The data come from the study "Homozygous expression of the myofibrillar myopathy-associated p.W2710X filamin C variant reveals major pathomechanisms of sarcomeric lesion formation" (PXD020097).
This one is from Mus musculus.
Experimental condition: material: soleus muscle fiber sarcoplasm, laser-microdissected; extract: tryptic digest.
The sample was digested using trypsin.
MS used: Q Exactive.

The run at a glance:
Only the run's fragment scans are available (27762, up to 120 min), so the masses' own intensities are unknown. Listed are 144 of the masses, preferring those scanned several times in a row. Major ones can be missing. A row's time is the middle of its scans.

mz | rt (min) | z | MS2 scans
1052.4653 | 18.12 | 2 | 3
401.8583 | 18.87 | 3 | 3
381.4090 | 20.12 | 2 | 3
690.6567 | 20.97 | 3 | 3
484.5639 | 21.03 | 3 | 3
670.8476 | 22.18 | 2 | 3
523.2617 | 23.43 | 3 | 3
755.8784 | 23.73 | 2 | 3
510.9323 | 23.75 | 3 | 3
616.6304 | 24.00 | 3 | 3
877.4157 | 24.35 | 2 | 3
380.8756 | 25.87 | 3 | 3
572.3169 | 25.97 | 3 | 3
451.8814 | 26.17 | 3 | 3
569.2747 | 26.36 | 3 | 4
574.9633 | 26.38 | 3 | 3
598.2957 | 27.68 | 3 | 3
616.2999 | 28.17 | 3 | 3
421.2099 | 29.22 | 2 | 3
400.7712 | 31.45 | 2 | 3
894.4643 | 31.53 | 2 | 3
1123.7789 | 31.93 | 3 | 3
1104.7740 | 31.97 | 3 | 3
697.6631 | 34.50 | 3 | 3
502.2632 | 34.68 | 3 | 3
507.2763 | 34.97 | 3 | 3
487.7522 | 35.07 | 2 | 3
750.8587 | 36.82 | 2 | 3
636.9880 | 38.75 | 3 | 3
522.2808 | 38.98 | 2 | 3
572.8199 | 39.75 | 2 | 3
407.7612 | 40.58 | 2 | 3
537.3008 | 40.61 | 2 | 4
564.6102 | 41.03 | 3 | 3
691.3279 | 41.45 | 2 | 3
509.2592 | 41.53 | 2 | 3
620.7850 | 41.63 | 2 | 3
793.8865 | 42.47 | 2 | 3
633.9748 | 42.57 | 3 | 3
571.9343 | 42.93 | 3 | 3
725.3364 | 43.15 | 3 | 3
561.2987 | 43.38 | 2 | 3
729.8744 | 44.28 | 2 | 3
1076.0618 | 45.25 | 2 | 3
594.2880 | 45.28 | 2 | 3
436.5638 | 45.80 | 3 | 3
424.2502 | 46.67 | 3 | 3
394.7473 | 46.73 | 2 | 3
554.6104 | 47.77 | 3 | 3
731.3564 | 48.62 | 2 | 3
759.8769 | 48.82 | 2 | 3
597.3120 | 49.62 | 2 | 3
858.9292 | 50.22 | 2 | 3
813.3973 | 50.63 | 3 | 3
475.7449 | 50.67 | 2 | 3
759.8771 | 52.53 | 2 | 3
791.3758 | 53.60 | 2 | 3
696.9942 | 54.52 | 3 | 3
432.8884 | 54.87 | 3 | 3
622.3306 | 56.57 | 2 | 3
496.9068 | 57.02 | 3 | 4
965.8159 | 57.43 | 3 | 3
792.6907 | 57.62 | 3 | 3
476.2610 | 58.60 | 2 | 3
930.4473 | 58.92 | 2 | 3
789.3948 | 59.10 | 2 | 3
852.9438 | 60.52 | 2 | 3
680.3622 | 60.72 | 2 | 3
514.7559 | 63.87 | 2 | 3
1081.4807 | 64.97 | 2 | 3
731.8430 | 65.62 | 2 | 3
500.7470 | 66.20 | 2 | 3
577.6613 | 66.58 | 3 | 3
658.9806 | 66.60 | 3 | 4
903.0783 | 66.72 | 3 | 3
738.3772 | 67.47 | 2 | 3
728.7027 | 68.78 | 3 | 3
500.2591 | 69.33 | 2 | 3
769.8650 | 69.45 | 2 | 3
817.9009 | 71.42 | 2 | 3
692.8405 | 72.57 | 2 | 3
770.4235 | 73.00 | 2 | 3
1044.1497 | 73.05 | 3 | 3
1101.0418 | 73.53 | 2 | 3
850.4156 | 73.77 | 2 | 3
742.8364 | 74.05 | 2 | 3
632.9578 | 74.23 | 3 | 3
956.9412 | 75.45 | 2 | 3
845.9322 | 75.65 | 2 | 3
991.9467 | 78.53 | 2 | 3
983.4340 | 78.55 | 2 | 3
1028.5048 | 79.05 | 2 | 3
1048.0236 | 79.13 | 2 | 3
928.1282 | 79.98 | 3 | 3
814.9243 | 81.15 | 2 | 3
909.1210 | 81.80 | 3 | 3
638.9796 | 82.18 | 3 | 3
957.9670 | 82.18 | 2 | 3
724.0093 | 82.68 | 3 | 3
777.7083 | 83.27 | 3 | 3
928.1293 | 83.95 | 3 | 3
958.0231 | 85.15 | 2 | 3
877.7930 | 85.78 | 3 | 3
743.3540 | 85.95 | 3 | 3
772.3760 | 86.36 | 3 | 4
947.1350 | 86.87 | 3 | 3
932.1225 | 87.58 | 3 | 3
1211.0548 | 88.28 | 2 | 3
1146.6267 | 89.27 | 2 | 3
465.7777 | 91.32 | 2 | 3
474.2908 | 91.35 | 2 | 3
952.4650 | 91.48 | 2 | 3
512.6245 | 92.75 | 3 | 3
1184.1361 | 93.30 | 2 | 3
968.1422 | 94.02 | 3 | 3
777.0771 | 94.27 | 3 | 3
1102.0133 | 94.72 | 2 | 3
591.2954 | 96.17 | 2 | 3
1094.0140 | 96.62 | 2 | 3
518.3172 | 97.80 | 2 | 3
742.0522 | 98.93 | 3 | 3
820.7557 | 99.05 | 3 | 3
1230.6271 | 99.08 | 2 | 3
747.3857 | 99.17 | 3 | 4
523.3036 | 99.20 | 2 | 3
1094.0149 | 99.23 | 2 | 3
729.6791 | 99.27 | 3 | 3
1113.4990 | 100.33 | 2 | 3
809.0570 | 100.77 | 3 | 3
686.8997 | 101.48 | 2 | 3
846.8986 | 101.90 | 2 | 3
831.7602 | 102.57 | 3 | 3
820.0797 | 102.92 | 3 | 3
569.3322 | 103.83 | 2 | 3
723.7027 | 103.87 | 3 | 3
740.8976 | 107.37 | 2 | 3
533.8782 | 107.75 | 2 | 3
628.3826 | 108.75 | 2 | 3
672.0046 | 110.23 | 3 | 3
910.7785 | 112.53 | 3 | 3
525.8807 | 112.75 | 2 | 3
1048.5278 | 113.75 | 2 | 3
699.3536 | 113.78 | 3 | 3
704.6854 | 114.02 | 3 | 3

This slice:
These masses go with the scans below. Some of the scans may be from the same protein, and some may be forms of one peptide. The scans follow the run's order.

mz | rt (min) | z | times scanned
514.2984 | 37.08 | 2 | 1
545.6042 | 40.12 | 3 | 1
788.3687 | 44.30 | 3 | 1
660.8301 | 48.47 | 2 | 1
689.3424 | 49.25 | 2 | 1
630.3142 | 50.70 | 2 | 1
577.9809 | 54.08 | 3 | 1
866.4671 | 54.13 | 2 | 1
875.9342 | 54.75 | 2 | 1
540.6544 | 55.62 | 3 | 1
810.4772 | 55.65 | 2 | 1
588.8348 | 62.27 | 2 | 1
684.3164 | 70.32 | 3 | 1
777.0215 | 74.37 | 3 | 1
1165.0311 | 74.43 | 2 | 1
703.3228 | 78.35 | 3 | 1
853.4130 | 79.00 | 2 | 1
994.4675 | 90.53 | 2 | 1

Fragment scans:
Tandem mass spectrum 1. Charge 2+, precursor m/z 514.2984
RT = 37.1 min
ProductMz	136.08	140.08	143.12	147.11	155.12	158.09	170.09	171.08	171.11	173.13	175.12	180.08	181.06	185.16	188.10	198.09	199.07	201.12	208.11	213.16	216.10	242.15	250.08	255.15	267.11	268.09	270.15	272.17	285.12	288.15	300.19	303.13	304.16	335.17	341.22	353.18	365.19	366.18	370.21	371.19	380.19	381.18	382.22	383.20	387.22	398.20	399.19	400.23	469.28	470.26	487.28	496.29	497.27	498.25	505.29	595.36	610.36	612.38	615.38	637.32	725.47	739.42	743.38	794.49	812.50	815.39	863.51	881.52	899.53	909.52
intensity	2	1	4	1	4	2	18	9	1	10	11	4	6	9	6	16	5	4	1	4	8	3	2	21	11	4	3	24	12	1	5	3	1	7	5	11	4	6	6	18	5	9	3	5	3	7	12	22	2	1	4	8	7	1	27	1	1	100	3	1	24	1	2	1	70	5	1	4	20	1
Candidate: QSSIVIQPR (99%)
Protein: Myotilin (Myot, Q9JIF9)
Identified fragments: 158.09 is y1-NH3 | 173.13 is int(SI-CO) | 175.12 is y1 | 185.16 is int(IV-CO) | 188.10 is a2 | 198.09 is b2-H2O | 199.07 is b2-NH3 | 201.12 is int(SI) | 213.16 is int(IV) | 216.10 is b2 | 242.15 is int(IQ) | 255.15 is y2-NH3 | 270.15 is int(SSI-H2O) | 272.17 is y2 | 285.12 is b3-H2O | 288.15 is int(SSI) | 300.19 is int(SIV) | 303.13 is b3 | 341.22 is int(VIQ) | 382.22 is y3-H2O | 383.20 is y3-NH3 | 387.22 is int(SSIV) | 398.20 is b4-H2O | 399.19 is b4-NH3 | 400.23 is y3 | 496.29 is y4-NH3 | 497.27 is b5-H2O | 498.25 is b5-NH3 | 505.29 is prec-H2O++ | 595.36 is y5-NH3 | 610.36 is b6-H2O | 612.38 is y5 | 725.47 is y6 | 794.49 is y7-H2O | 812.50 is y7 | 881.52 is y8-H2O | 899.53 is y8

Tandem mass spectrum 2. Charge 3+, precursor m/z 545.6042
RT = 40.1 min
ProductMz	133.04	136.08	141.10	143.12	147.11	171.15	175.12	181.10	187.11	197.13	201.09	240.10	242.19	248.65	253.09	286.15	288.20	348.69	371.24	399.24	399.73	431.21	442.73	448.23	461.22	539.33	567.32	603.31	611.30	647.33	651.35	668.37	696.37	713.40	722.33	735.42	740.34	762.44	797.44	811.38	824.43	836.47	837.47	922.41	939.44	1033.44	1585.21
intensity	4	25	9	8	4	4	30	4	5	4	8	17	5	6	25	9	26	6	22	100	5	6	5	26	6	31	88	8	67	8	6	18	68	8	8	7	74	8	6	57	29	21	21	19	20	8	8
Candidate: RELPAEQAEYC[+57.0215]IR (99%)
Protein: Alpha-actinin-3 (Actn3, O88990)
Identified fragments: 133.04 is immonium C(cam) | 136.08 is immonium Y | 175.12 is y1 | 201.09 is int(AE) | 248.65 is b4++ | 286.15 is b2 | 288.20 is y2 | 348.69 is b6++ | 371.24 is a3 | 399.24 is b3 | 431.21 is y3-NH3 | 448.23 is y3 | 461.22 is y7-H2O++ | 539.33 is a5 | 567.32 is b5 | 611.30 is y4 | 668.37 is a6 | 696.37 is b6 | 722.33 is y5-H2O | 740.34 is y5 | 811.38 is y6 | 824.43 is b7 | 922.41 is y7-NH3 | 939.44 is y7

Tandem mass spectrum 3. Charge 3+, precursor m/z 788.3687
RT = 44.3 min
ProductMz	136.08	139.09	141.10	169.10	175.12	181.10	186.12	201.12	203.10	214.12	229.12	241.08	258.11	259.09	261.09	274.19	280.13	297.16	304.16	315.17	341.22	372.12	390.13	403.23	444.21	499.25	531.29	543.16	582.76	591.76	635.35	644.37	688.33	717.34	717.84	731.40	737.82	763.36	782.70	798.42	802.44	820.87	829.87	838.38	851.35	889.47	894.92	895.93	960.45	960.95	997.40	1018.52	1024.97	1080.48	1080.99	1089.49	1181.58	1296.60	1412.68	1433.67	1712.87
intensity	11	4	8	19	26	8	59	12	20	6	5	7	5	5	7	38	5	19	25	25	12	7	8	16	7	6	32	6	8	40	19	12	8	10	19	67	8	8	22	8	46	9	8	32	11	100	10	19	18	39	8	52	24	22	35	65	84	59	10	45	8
Candidate: GKEEMLNQHDYESASLQEVR (99%)
Protein: Alpha-actinin-3 (Actn3, O88990)
Identified fragments: 136.08 is immonium Y | 169.10 is b2-NH3 | 175.12 is y1 | 186.12 is b2 | 201.12 is int(SL) | 229.12 is int(EV) | 241.08 is int(EE-H2O) | 258.11 is int(QE) | 259.09 is int(EE) | 261.09 is int(EM) | 274.19 is y2 | 297.16 is b3-H2O | 315.17 is b3 | 372.12 is int(EEM-H2O) | 390.13 is int(EEM) | 403.23 is y3 | 444.21 is b4 | 531.29 is y4 | 582.76 is b10-H2O++ | 591.76 is b10++ | 644.37 is y5 | 688.33 is b6 | 717.34 is y12++ | 731.40 is y6 | 737.82 is b12++ | 782.70 is prec-NH3+++ | 802.44 is y7 | 829.87 is y14-NH3++ | 838.38 is y14++ | 851.35 is b15-H2O++ | 889.47 is y8 | 894.92 is y15++ | 960.45 is y16++ | 960.95 is y16++ iso1 | 1018.52 is y9 | 1024.97 is y17++ | 1080.48 is y18-H2O++ | 1080.99 is y18-H2O++ iso1 | 1089.49 is y18++ | 1181.58 is y10 | 1296.60 is y11 | 1433.67 is y12

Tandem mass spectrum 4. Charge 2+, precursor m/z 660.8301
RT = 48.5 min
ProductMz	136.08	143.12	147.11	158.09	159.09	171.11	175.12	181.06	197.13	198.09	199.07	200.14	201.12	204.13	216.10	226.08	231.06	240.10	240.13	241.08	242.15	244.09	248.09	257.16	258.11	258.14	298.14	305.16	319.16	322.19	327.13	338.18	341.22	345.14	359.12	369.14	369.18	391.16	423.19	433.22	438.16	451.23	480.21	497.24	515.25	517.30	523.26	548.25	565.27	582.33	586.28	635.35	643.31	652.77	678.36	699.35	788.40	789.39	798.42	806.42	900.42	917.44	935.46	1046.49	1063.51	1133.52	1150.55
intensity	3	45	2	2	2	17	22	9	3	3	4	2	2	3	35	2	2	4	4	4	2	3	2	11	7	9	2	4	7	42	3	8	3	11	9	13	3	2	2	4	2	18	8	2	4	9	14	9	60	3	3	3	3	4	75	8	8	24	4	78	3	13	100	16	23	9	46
Candidate: GLSQEQLNEFR (99%)
Protein: Alpha-actinin-3 (Actn3, O88990)
Identified fragments: 143.12 is a2 | 158.09 is y1-NH3 | 171.11 is b2 | 175.12 is y1 | 198.09 is int(SQ-H2O) | 201.12 is int(LS) | 216.10 is int(SQ) | 226.08 is int(NE-H2O) | 240.10 is int(QE-H2O) | 240.13 is b3-H2O | 242.15 is int(QL) | 244.09 is int(NE) | 258.11 is int(QE) | 258.14 is b3 | 305.16 is y2-NH3 | 322.19 is y2 | 327.13 is int(SQE-H2O) | 345.14 is int(SQE) | 369.18 is b4-NH3 | 391.16 is int(NEF) | 433.22 is y3-H2O | 451.23 is y3 | 497.24 is b5-H2O | 515.25 is b5 | 523.26 is y8-H2O++ | 548.25 is y4-NH3 | 565.27 is y4 | 678.36 is y5 | 788.40 is y6-H2O | 789.39 is y6-NH3 | 806.42 is y6 | 917.44 is y7-H2O | 935.46 is y7 | 1046.49 is y8-NH3 | 1063.51 is y8 | 1133.52 is y9-NH3 | 1150.55 is y9

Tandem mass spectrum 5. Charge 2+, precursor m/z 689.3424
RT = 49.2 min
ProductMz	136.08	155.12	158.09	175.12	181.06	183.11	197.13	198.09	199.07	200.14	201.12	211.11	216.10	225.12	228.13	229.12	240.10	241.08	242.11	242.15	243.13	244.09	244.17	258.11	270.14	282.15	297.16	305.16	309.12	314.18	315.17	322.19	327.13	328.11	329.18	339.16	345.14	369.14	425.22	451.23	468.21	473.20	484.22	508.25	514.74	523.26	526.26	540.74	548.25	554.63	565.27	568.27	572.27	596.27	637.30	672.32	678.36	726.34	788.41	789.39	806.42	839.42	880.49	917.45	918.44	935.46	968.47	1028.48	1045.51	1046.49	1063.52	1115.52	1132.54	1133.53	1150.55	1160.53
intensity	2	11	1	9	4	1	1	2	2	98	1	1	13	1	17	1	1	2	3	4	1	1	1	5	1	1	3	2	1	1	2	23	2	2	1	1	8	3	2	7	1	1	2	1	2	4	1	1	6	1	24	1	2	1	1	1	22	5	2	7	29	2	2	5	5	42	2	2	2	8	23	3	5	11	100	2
Relative to scan 4, the neutral mass is about 57.02 Da heavier. The peaks in common include that scan's y2, y3, y4, y5, y6, y7, y8 and y9. Shifted by that mass: that scan's b2 to 228.13, b3 to 315.17, b5 to 572.27.
Candidate: [+57.0215]-GLSQEQLNEFR (65%); or other (35%)
Protein: Alpha-actinin-3 (Actn3, O88990), if the peptide is right
Identified fragments: 158.09 is y1-NH3 | 175.12 is y1 | 183.11 is int(LS-H2O) | 198.09 is int(SQ-H2O) | 200.14 is a2 | 201.12 is int(LS) | 216.10 is int(SQ) | 228.13 is b2 | 240.10 is int(QE-H2O) | 242.15 is int(QL) | 244.09 is int(NE) | 258.11 is int(QE) | 297.16 is b3-H2O | 305.16 is y2-NH3 | 315.17 is b3 | 322.19 is y2 | 327.13 is int(SQE-H2O) | 329.18 is int(LSQ) | 345.14 is int(SQE) | 425.22 is b4-H2O | 451.23 is y3 | 473.20 is int(SQEQ) | 523.26 is y8-H2O++ | 548.25 is y4-NH3 | 565.27 is y4 | 572.27 is b5 | 678.36 is y5 | 788.41 is y6-H2O | 789.39 is y6-NH3 | 806.42 is y6 | 917.45 is y7-H2O | 918.44 is y7-NH3 | 935.46 is y7 | 1045.51 is y8-H2O | 1046.49 is y8-NH3 | 1063.52 is y8 | 1132.54 is y9-H2O | 1133.53 is y9-NH3 | 1150.55 is y9

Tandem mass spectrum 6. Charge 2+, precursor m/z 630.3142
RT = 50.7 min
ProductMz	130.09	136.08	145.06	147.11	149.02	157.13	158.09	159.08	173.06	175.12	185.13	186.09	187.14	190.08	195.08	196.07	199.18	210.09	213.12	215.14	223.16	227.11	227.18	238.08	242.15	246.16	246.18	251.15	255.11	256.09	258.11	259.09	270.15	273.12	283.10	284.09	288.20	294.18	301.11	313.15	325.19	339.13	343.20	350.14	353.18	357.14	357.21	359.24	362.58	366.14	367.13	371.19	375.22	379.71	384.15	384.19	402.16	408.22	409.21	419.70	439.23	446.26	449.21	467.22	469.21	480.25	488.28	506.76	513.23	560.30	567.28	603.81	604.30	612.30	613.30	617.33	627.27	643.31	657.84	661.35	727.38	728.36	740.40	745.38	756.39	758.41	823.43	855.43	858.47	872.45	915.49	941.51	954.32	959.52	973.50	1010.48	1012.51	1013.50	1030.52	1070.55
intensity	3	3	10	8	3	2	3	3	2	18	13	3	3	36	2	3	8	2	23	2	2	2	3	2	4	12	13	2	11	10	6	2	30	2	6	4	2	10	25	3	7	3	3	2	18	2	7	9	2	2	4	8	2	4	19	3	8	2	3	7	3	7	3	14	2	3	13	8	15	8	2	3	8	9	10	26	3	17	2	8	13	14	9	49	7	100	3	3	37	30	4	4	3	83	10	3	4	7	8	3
Candidate: [+57.0215]-DQTLQEELAR (80%); or D[+57.0215]QTLQEELAR (10%)
Protein: Alpha-actinin-3 (Actn3, O88990)
Identified fragments, assuming the first: 145.06 is a1 | 158.09 is y1-NH3 | 173.06 is b1 | 175.12 is y1 | 246.16 is y2 | 273.12 is a2 | 283.10 is b2-H2O | 284.09 is b2-NH3 | 301.11 is b2 | 325.19 is int(QTL-H2O) | 343.20 is int(QTL) | 353.18 is int(LQE-H2O) | 359.24 is y3 | 371.19 is int(LQE) | 384.15 is b3-H2O | 402.16 is b3 | 488.28 is y4 | 617.33 is y5 | 643.31 is b5 | 727.38 is y6-H2O | 728.36 is y6-NH3 | 745.38 is y6 | 858.47 is y7 | 941.51 is y8-H2O | 959.52 is y8 | 1070.55 is y9-NH3

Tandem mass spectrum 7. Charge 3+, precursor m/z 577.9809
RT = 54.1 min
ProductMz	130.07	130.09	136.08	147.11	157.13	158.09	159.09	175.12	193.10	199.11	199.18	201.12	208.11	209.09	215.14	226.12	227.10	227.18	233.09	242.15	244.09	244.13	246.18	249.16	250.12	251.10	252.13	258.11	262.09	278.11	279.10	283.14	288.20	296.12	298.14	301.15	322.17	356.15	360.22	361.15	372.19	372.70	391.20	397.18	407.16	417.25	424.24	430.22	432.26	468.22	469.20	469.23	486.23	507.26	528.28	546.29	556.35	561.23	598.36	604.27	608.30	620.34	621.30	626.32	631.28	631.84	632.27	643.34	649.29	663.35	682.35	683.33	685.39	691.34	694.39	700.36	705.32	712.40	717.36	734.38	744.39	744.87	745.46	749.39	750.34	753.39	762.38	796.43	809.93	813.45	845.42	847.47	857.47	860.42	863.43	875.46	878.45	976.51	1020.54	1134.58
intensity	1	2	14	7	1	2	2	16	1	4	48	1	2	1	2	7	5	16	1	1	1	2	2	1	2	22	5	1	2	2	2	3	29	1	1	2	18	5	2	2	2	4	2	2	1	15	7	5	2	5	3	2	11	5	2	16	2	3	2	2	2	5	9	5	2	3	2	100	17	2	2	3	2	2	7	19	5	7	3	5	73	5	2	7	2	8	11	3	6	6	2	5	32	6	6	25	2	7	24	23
Candidate: ILAGDKNYITPEELR (99%)
Protein: Alpha-actinin-3 (Actn3, O88990)
Identified fragments: 136.08 is immonium Y | 158.09 is y1-NH3 | 175.12 is y1 | 199.11 is int(TP) | 199.18 is a2 | 209.09 is int(PE-H2O) | 215.14 is int(IT) | 227.10 is int(PE) | 227.18 is b2 | 242.15 is int(LAG) | 244.09 is int(AGD) | 244.13 is int(DK) | 250.12 is int(NY-CO) | 278.11 is int(NY) | 288.20 is y2 | 301.15 is int(GDK) | 322.17 is y5++ | 356.15 is int(PEE) | 372.19 is int(AGDK) | 372.70 is y6++ | 391.20 is int(NYI) | 417.25 is y3 | 469.23 is int(PEEL) | 528.28 is y4-H2O | 546.29 is y4 | 598.36 is b6 | 626.32 is y5-NH3 | 631.84 is y10++ | 643.34 is y5 | 694.39 is b7-H2O | 712.40 is b7 | 744.39 is y6 | 744.87 is y13-NH3++ | 753.39 is y13++ | 809.93 is y14++ | 847.47 is a8 | 857.47 is y7 | 875.46 is b8 | 1020.54 is y8 | 1134.58 is y9

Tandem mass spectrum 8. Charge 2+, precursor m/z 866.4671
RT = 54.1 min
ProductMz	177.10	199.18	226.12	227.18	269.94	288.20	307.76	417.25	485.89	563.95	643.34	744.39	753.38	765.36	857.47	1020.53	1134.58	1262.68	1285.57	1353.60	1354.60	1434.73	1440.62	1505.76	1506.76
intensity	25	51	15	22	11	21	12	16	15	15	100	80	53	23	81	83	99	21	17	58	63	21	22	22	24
The same neutral mass as scan 7, at another charge and at about the same time. The peaks in common include scan 7's y2, y3, y5, y6, y7, y8, y9 and y13++.
Candidate: ILAGDKNYITPEELR (99%)
Protein: Alpha-actinin-3 (Actn3, O88990)
Identified fragments: 199.18 is a2 | 227.18 is b2 | 288.20 is y2 | 417.25 is y3 | 643.34 is y5 | 744.39 is y6 | 753.38 is y13++ | 857.47 is y7 | 1020.53 is y8 | 1134.58 is y9 | 1262.68 is y10 | 1434.73 is y12 | 1505.76 is y13 | 1506.76 is y13 iso1

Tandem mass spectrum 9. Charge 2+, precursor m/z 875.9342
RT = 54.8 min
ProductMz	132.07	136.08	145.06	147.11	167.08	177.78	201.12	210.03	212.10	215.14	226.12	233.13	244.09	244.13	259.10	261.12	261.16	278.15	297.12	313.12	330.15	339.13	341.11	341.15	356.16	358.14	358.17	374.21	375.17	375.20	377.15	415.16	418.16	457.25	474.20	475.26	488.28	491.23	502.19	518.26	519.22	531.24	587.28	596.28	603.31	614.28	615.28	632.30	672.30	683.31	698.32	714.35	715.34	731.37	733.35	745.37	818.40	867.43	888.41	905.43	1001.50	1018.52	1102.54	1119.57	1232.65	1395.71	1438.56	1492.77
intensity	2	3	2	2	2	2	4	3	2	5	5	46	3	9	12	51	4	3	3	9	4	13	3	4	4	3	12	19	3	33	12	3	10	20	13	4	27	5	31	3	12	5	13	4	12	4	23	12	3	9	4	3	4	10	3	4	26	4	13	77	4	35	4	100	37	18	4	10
Candidate: SGNPYITLSSQDINNK (99%)
Protein: Alpha-actinin-3 (Actn3, O88990)
Identified fragments: 136.08 is immonium Y | 145.06 is b2 | 147.11 is y1 | 201.12 is int(LS) | 212.10 is int(NP) | 215.14 is int(IT) | 233.13 is int(PY-CO) | 244.09 is int(QD) | 244.13 is y2-NH3 | 259.10 is b3 | 261.12 is int(PY) | 261.16 is y2 | 339.13 is b4-NH3 | 356.16 is b4 | 358.17 is y3-NH3 | 374.21 is int(PYI) | 375.17 is int(NPY) | 375.20 is y3 | 418.16 is int(SSQD) | 475.26 is int(PYIT) | 488.28 is y4 | 491.23 is a5 | 502.19 is b5-NH3 | 519.22 is b5 | 603.31 is y5 | 615.28 is b6-NH3 | 632.30 is b6 | 714.35 is y6-NH3 | 715.34 is b7-H2O | 731.37 is y6 | 733.35 is b7 | 818.40 is y7 | 888.41 is y8-NH3 | 905.43 is y8 | 1018.52 is y9 | 1102.54 is y10-NH3 | 1119.57 is y10 | 1232.65 is y11 | 1395.71 is y12 | 1492.77 is y13

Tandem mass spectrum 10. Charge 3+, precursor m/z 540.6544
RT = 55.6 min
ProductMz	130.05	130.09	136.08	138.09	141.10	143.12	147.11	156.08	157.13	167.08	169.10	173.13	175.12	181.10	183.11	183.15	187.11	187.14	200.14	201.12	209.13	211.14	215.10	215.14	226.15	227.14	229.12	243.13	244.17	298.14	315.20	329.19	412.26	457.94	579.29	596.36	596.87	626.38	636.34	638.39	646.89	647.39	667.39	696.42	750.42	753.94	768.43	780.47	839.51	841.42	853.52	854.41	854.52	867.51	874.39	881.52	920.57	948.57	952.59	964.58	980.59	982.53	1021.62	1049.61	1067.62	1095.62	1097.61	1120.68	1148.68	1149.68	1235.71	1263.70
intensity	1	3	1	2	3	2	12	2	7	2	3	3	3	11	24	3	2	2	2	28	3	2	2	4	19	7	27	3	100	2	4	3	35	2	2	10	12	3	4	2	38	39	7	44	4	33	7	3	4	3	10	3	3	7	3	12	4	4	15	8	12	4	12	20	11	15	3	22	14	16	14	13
Candidate: LDVTARPIQTLPAPK (99%)
Protein: Myotilin (Myot, Q9JIF9)
Identified fragments: 130.09 is y1-NH3 | 141.10 is int(PA-CO) | 147.11 is y1 | 169.10 is int(PA) | 183.15 is int(PI-CO) | 187.11 is int(DV-CO) | 187.14 is int(TL-CO) | 201.12 is a2 | 211.14 is int(PI) | 215.10 is int(DV) | 215.14 is int(TL) | 226.15 is y2-H2O | 227.14 is y2-NH3 | 229.12 is b2 | 244.17 is y2 | 315.20 is y3 | 329.19 is int(TAR) | 412.26 is y4 | 596.36 is y11++ | 596.87 is y11++ iso1 | 626.38 is y6 | 646.89 is y12++ | 647.39 is y12++ iso1 | 696.42 is y13++ | 753.94 is y14++ | 964.58 is y9 | 1067.62 is a10 | 1095.62 is b10 | 1120.68 is y10

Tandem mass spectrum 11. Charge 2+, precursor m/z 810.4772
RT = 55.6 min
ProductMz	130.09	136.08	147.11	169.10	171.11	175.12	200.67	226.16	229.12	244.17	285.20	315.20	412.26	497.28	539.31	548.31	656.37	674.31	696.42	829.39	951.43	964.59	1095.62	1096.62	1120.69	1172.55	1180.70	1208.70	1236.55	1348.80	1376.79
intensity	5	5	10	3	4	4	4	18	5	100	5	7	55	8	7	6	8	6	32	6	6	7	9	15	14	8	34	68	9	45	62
Same neutral mass as scan 10, at another charge and at about the same time. Recurring here: scan 10's b10, y1, y2, y3, y4, y9, y10 and y13++.
Candidate: LDVTARPIQTLPAPK (99%)
Protein: Myotilin (Myot, Q9JIF9)
Identified fragments: 130.09 is y1-NH3 | 147.11 is y1 | 169.10 is int(PA) | 226.16 is y2-H2O | 229.12 is b2 | 244.17 is y2 | 315.20 is y3 | 412.26 is y4 | 539.31 is b10-H2O++ | 548.31 is b10++ | 656.37 is b6 | 696.42 is y13++ | 964.59 is y9 | 1095.62 is b10 | 1120.69 is y10 | 1180.70 is a11 | 1208.70 is b11 | 1348.80 is a13 | 1376.79 is b13

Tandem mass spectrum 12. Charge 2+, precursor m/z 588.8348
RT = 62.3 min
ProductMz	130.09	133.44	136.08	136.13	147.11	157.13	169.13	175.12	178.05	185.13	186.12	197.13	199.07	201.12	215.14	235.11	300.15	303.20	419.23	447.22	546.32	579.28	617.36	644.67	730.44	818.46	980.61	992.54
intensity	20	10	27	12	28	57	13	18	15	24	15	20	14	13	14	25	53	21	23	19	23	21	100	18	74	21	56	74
Candidate: ALDFIASK[+27.9949]GVK (90%)
Protein: Alpha-actinin-3 (Actn3, O88990) (or a close relative)
Identified fragments: 130.09 is y1-NH3 | 147.11 is y1 | 157.13 is a2 | 185.13 is b2 | 300.15 is b3 | 303.20 is y3 | 419.23 is a4 | 447.22 is b4 | 546.32 is y5 | 617.36 is y6 | 730.44 is y7 | 992.54 is y9

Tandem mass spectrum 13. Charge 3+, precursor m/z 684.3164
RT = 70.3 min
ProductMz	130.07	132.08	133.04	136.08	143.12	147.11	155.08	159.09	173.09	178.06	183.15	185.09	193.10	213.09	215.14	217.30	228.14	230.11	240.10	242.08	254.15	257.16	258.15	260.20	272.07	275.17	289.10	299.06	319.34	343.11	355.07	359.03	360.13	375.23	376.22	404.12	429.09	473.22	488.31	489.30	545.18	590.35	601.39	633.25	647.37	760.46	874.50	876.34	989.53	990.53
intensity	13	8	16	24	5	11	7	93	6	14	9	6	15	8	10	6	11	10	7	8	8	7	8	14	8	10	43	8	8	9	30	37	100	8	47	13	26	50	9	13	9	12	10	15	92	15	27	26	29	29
Candidate: C[+57.0215]QAIC[+57.0215]DQWDNLGTLTQK (99%)
Protein: Alpha-actinin-3 (Actn3, O88990)
Identified fragments: 133.04 is a1 | 147.11 is y1 | 159.09 is immonium W | 215.14 is int(TL) | 228.14 is int(NL) | 230.11 is int(TQ) | 257.16 is y2-H2O | 258.15 is y2-NH3 | 272.07 is b2-NH3 | 275.17 is y2 | 289.10 is b2 | 343.11 is b3-NH3 | 360.13 is b3 | 376.22 is y3 | 404.12 is int(C[+57.0215]DQ) | 473.22 is b4 | 489.30 is y4 | 590.35 is y5 | 633.25 is b5 | 647.37 is y6 | 760.46 is y7 | 874.50 is y8 | 876.34 is b7 | 989.53 is y9 | 990.53 is y9 iso1

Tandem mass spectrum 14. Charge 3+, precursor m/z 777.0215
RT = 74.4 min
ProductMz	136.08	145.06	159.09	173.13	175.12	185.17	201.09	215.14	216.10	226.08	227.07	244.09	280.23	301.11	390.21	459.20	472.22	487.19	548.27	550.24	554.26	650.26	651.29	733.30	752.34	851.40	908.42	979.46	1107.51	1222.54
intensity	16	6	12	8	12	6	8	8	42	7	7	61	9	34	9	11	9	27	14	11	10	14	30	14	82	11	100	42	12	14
Candidate: [+57.0215]-DAGWYTVSAVNEAGVTTC[+57.0215]NTR (70%); or other (30%)
Protein: Myotilin (Myot, Q9JIF9), if the peptide is right
Identified fragments: 136.08 is immonium Y | 145.06 is a1 | 159.09 is immonium W | 175.12 is y1 | 201.09 is int(EA) | 216.10 is a2 | 226.08 is b2-H2O | 244.09 is b2 | 301.11 is b3 | 390.21 is y3 | 459.20 is a4 | 487.19 is b4 | 550.24 is y4 | 650.26 is b5 | 651.29 is y5 | 733.30 is b6-H2O | 752.34 is y6 | 851.40 is y7 | 908.42 is y8 | 979.46 is y9 | 1107.51 is b10 | 1222.54 is y11

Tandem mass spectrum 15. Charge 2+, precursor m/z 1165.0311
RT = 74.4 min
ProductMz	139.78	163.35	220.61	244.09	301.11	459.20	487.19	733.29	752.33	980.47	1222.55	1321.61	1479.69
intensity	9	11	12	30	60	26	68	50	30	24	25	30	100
Candidate: [+57.0215]-DAGWYTVSAVNEAGVTTC[+57.0215]NTR (40%); or other (60%)
Protein: Myotilin (Myot, Q9JIF9), if the peptide is right
Identified fragments: 244.09 is b2 | 301.11 is b3 | 459.20 is a4 | 487.19 is b4 | 733.29 is b6-H2O | 752.33 is y6 | 1222.55 is y11 | 1321.61 is y12 | 1479.69 is y14

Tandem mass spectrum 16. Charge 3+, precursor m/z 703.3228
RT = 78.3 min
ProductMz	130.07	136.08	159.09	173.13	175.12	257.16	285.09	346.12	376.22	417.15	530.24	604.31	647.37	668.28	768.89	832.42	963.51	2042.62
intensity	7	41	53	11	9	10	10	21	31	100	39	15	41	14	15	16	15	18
Candidate: [+57.0215]-C[+57.0215]QAIC[+57.0215]DQWDNLGTLTQK (40%); or other (60%)
Protein: Alpha-actinin-3 (Actn3, O88990), if the peptide is right
Identified fragments: 159.09 is immonium W | 257.16 is y2-H2O | 346.12 is b2 | 376.22 is y3 | 417.15 is b3 | 530.24 is b4 | 647.37 is y6

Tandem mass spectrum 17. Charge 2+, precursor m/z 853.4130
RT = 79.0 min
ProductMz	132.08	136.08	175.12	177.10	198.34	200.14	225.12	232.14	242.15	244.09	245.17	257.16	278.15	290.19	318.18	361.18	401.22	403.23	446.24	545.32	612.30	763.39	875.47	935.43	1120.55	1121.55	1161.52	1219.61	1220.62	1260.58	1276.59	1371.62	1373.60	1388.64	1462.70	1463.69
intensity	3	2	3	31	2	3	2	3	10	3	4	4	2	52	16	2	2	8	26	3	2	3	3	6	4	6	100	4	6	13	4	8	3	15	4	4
Candidate: [+57.0215]-FIQVPENMSIEEGR (65%); or other (35%)
Protein: Myotilin (Myot, Q9JIF9), if the peptide is right
Identified fragments: 175.12 is y1 | 177.10 is a1 | 232.14 is y2 | 242.15 is int(IQ) | 244.09 is int(EN) | 290.19 is a2 | 318.18 is b2 | 361.18 is y3 | 446.24 is b3 | 935.43 is y8 | 1161.52 is y10 | 1260.58 is y11 | 1371.62 is y12-NH3 | 1388.64 is y12

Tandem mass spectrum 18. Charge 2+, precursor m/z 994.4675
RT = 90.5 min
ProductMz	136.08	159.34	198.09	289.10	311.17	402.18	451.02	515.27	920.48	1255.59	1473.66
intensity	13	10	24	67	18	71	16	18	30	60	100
Candidate: [+57.0215]-AC[+57.0215]LISMGYDLGEVEFAR (40%); or other (60%)
Protein: Alpha-actinin-3 (Actn3, O88990), if the peptide is right
Identified fragments: 136.08 is immonium Y | 289.10 is b2 | 402.18 is b3 | 515.27 is b4 | 920.48 is y8 | 1255.59 is y11 | 1473.66 is y13

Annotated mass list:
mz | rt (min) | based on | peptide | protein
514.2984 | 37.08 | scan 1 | QSSIVIQPR | Myot
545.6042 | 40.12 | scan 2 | RELPAEQAEYC[+57.0215]IR | Actn3
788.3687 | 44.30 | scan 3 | GKEEMLNQHDYESASLQEVR | Actn3
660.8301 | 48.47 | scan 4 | GLSQEQLNEFR | Actn3
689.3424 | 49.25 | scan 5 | [+57.0215]-GLSQEQLNEFR (uncertain) | Actn3, if the peptide is right
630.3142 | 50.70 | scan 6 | [+57.0215]-DQTLQEELAR (site uncertain) | Actn3
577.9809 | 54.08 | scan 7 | ILAGDKNYITPEELR | Actn3
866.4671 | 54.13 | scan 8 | ILAGDKNYITPEELR | Actn3
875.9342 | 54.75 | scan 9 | SGNPYITLSSQDINNK | Actn3
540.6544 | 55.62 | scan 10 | LDVTARPIQTLPAPK | Myot
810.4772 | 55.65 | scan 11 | LDVTARPIQTLPAPK | Myot
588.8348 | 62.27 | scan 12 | ALDFIASK[+27.9949]GVK | Actn3 (or a close relative)
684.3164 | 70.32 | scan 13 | C[+57.0215]QAIC[+57.0215]DQWDNLGTLTQK | Actn3
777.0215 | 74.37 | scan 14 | [+57.0215]-DAGWYTVSAVNEAGVTTC[+57.0215]NTR (uncertain) | Myot, if the peptide is right
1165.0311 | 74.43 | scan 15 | [+57.0215]-DAGWYTVSAVNEAGVTTC[+57.0215]NTR (only a guess) | Myot, if the peptide is right
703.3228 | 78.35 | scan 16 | [+57.0215]-C[+57.0215]QAIC[+57.0215]DQWDNLGTLTQK (only a guess) | Actn3, if the peptide is right
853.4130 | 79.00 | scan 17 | [+57.0215]-FIQVPENMSIEEGR (uncertain) | Myot, if the peptide is right
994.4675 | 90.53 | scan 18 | [+57.0215]-AC[+57.0215]LISMGYDLGEVEFAR (only a guess) | Actn3, if the peptide is right

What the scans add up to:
- Scans 1, 10 and 11: 2 peptides of Myotilin (Myot, Q9JIF9). These scans cover residues 37-45 and 436-450 of its 496 residues. Scans 14, 15 and 17 may belong here too.
- Scans 2, 3, 4, 6, 7, 8, 9, 12 and 13: 8 peptides of Alpha-actinin-3 (Actn3, O88990). These scans cover residues 109-119, 425-444, 489-505, 601-616, 628-637, 755-765 and 843-870 of its 900 residues. 1 of the peptides could also come from a close relative. Scans 5, 16 and 18 may belong here too.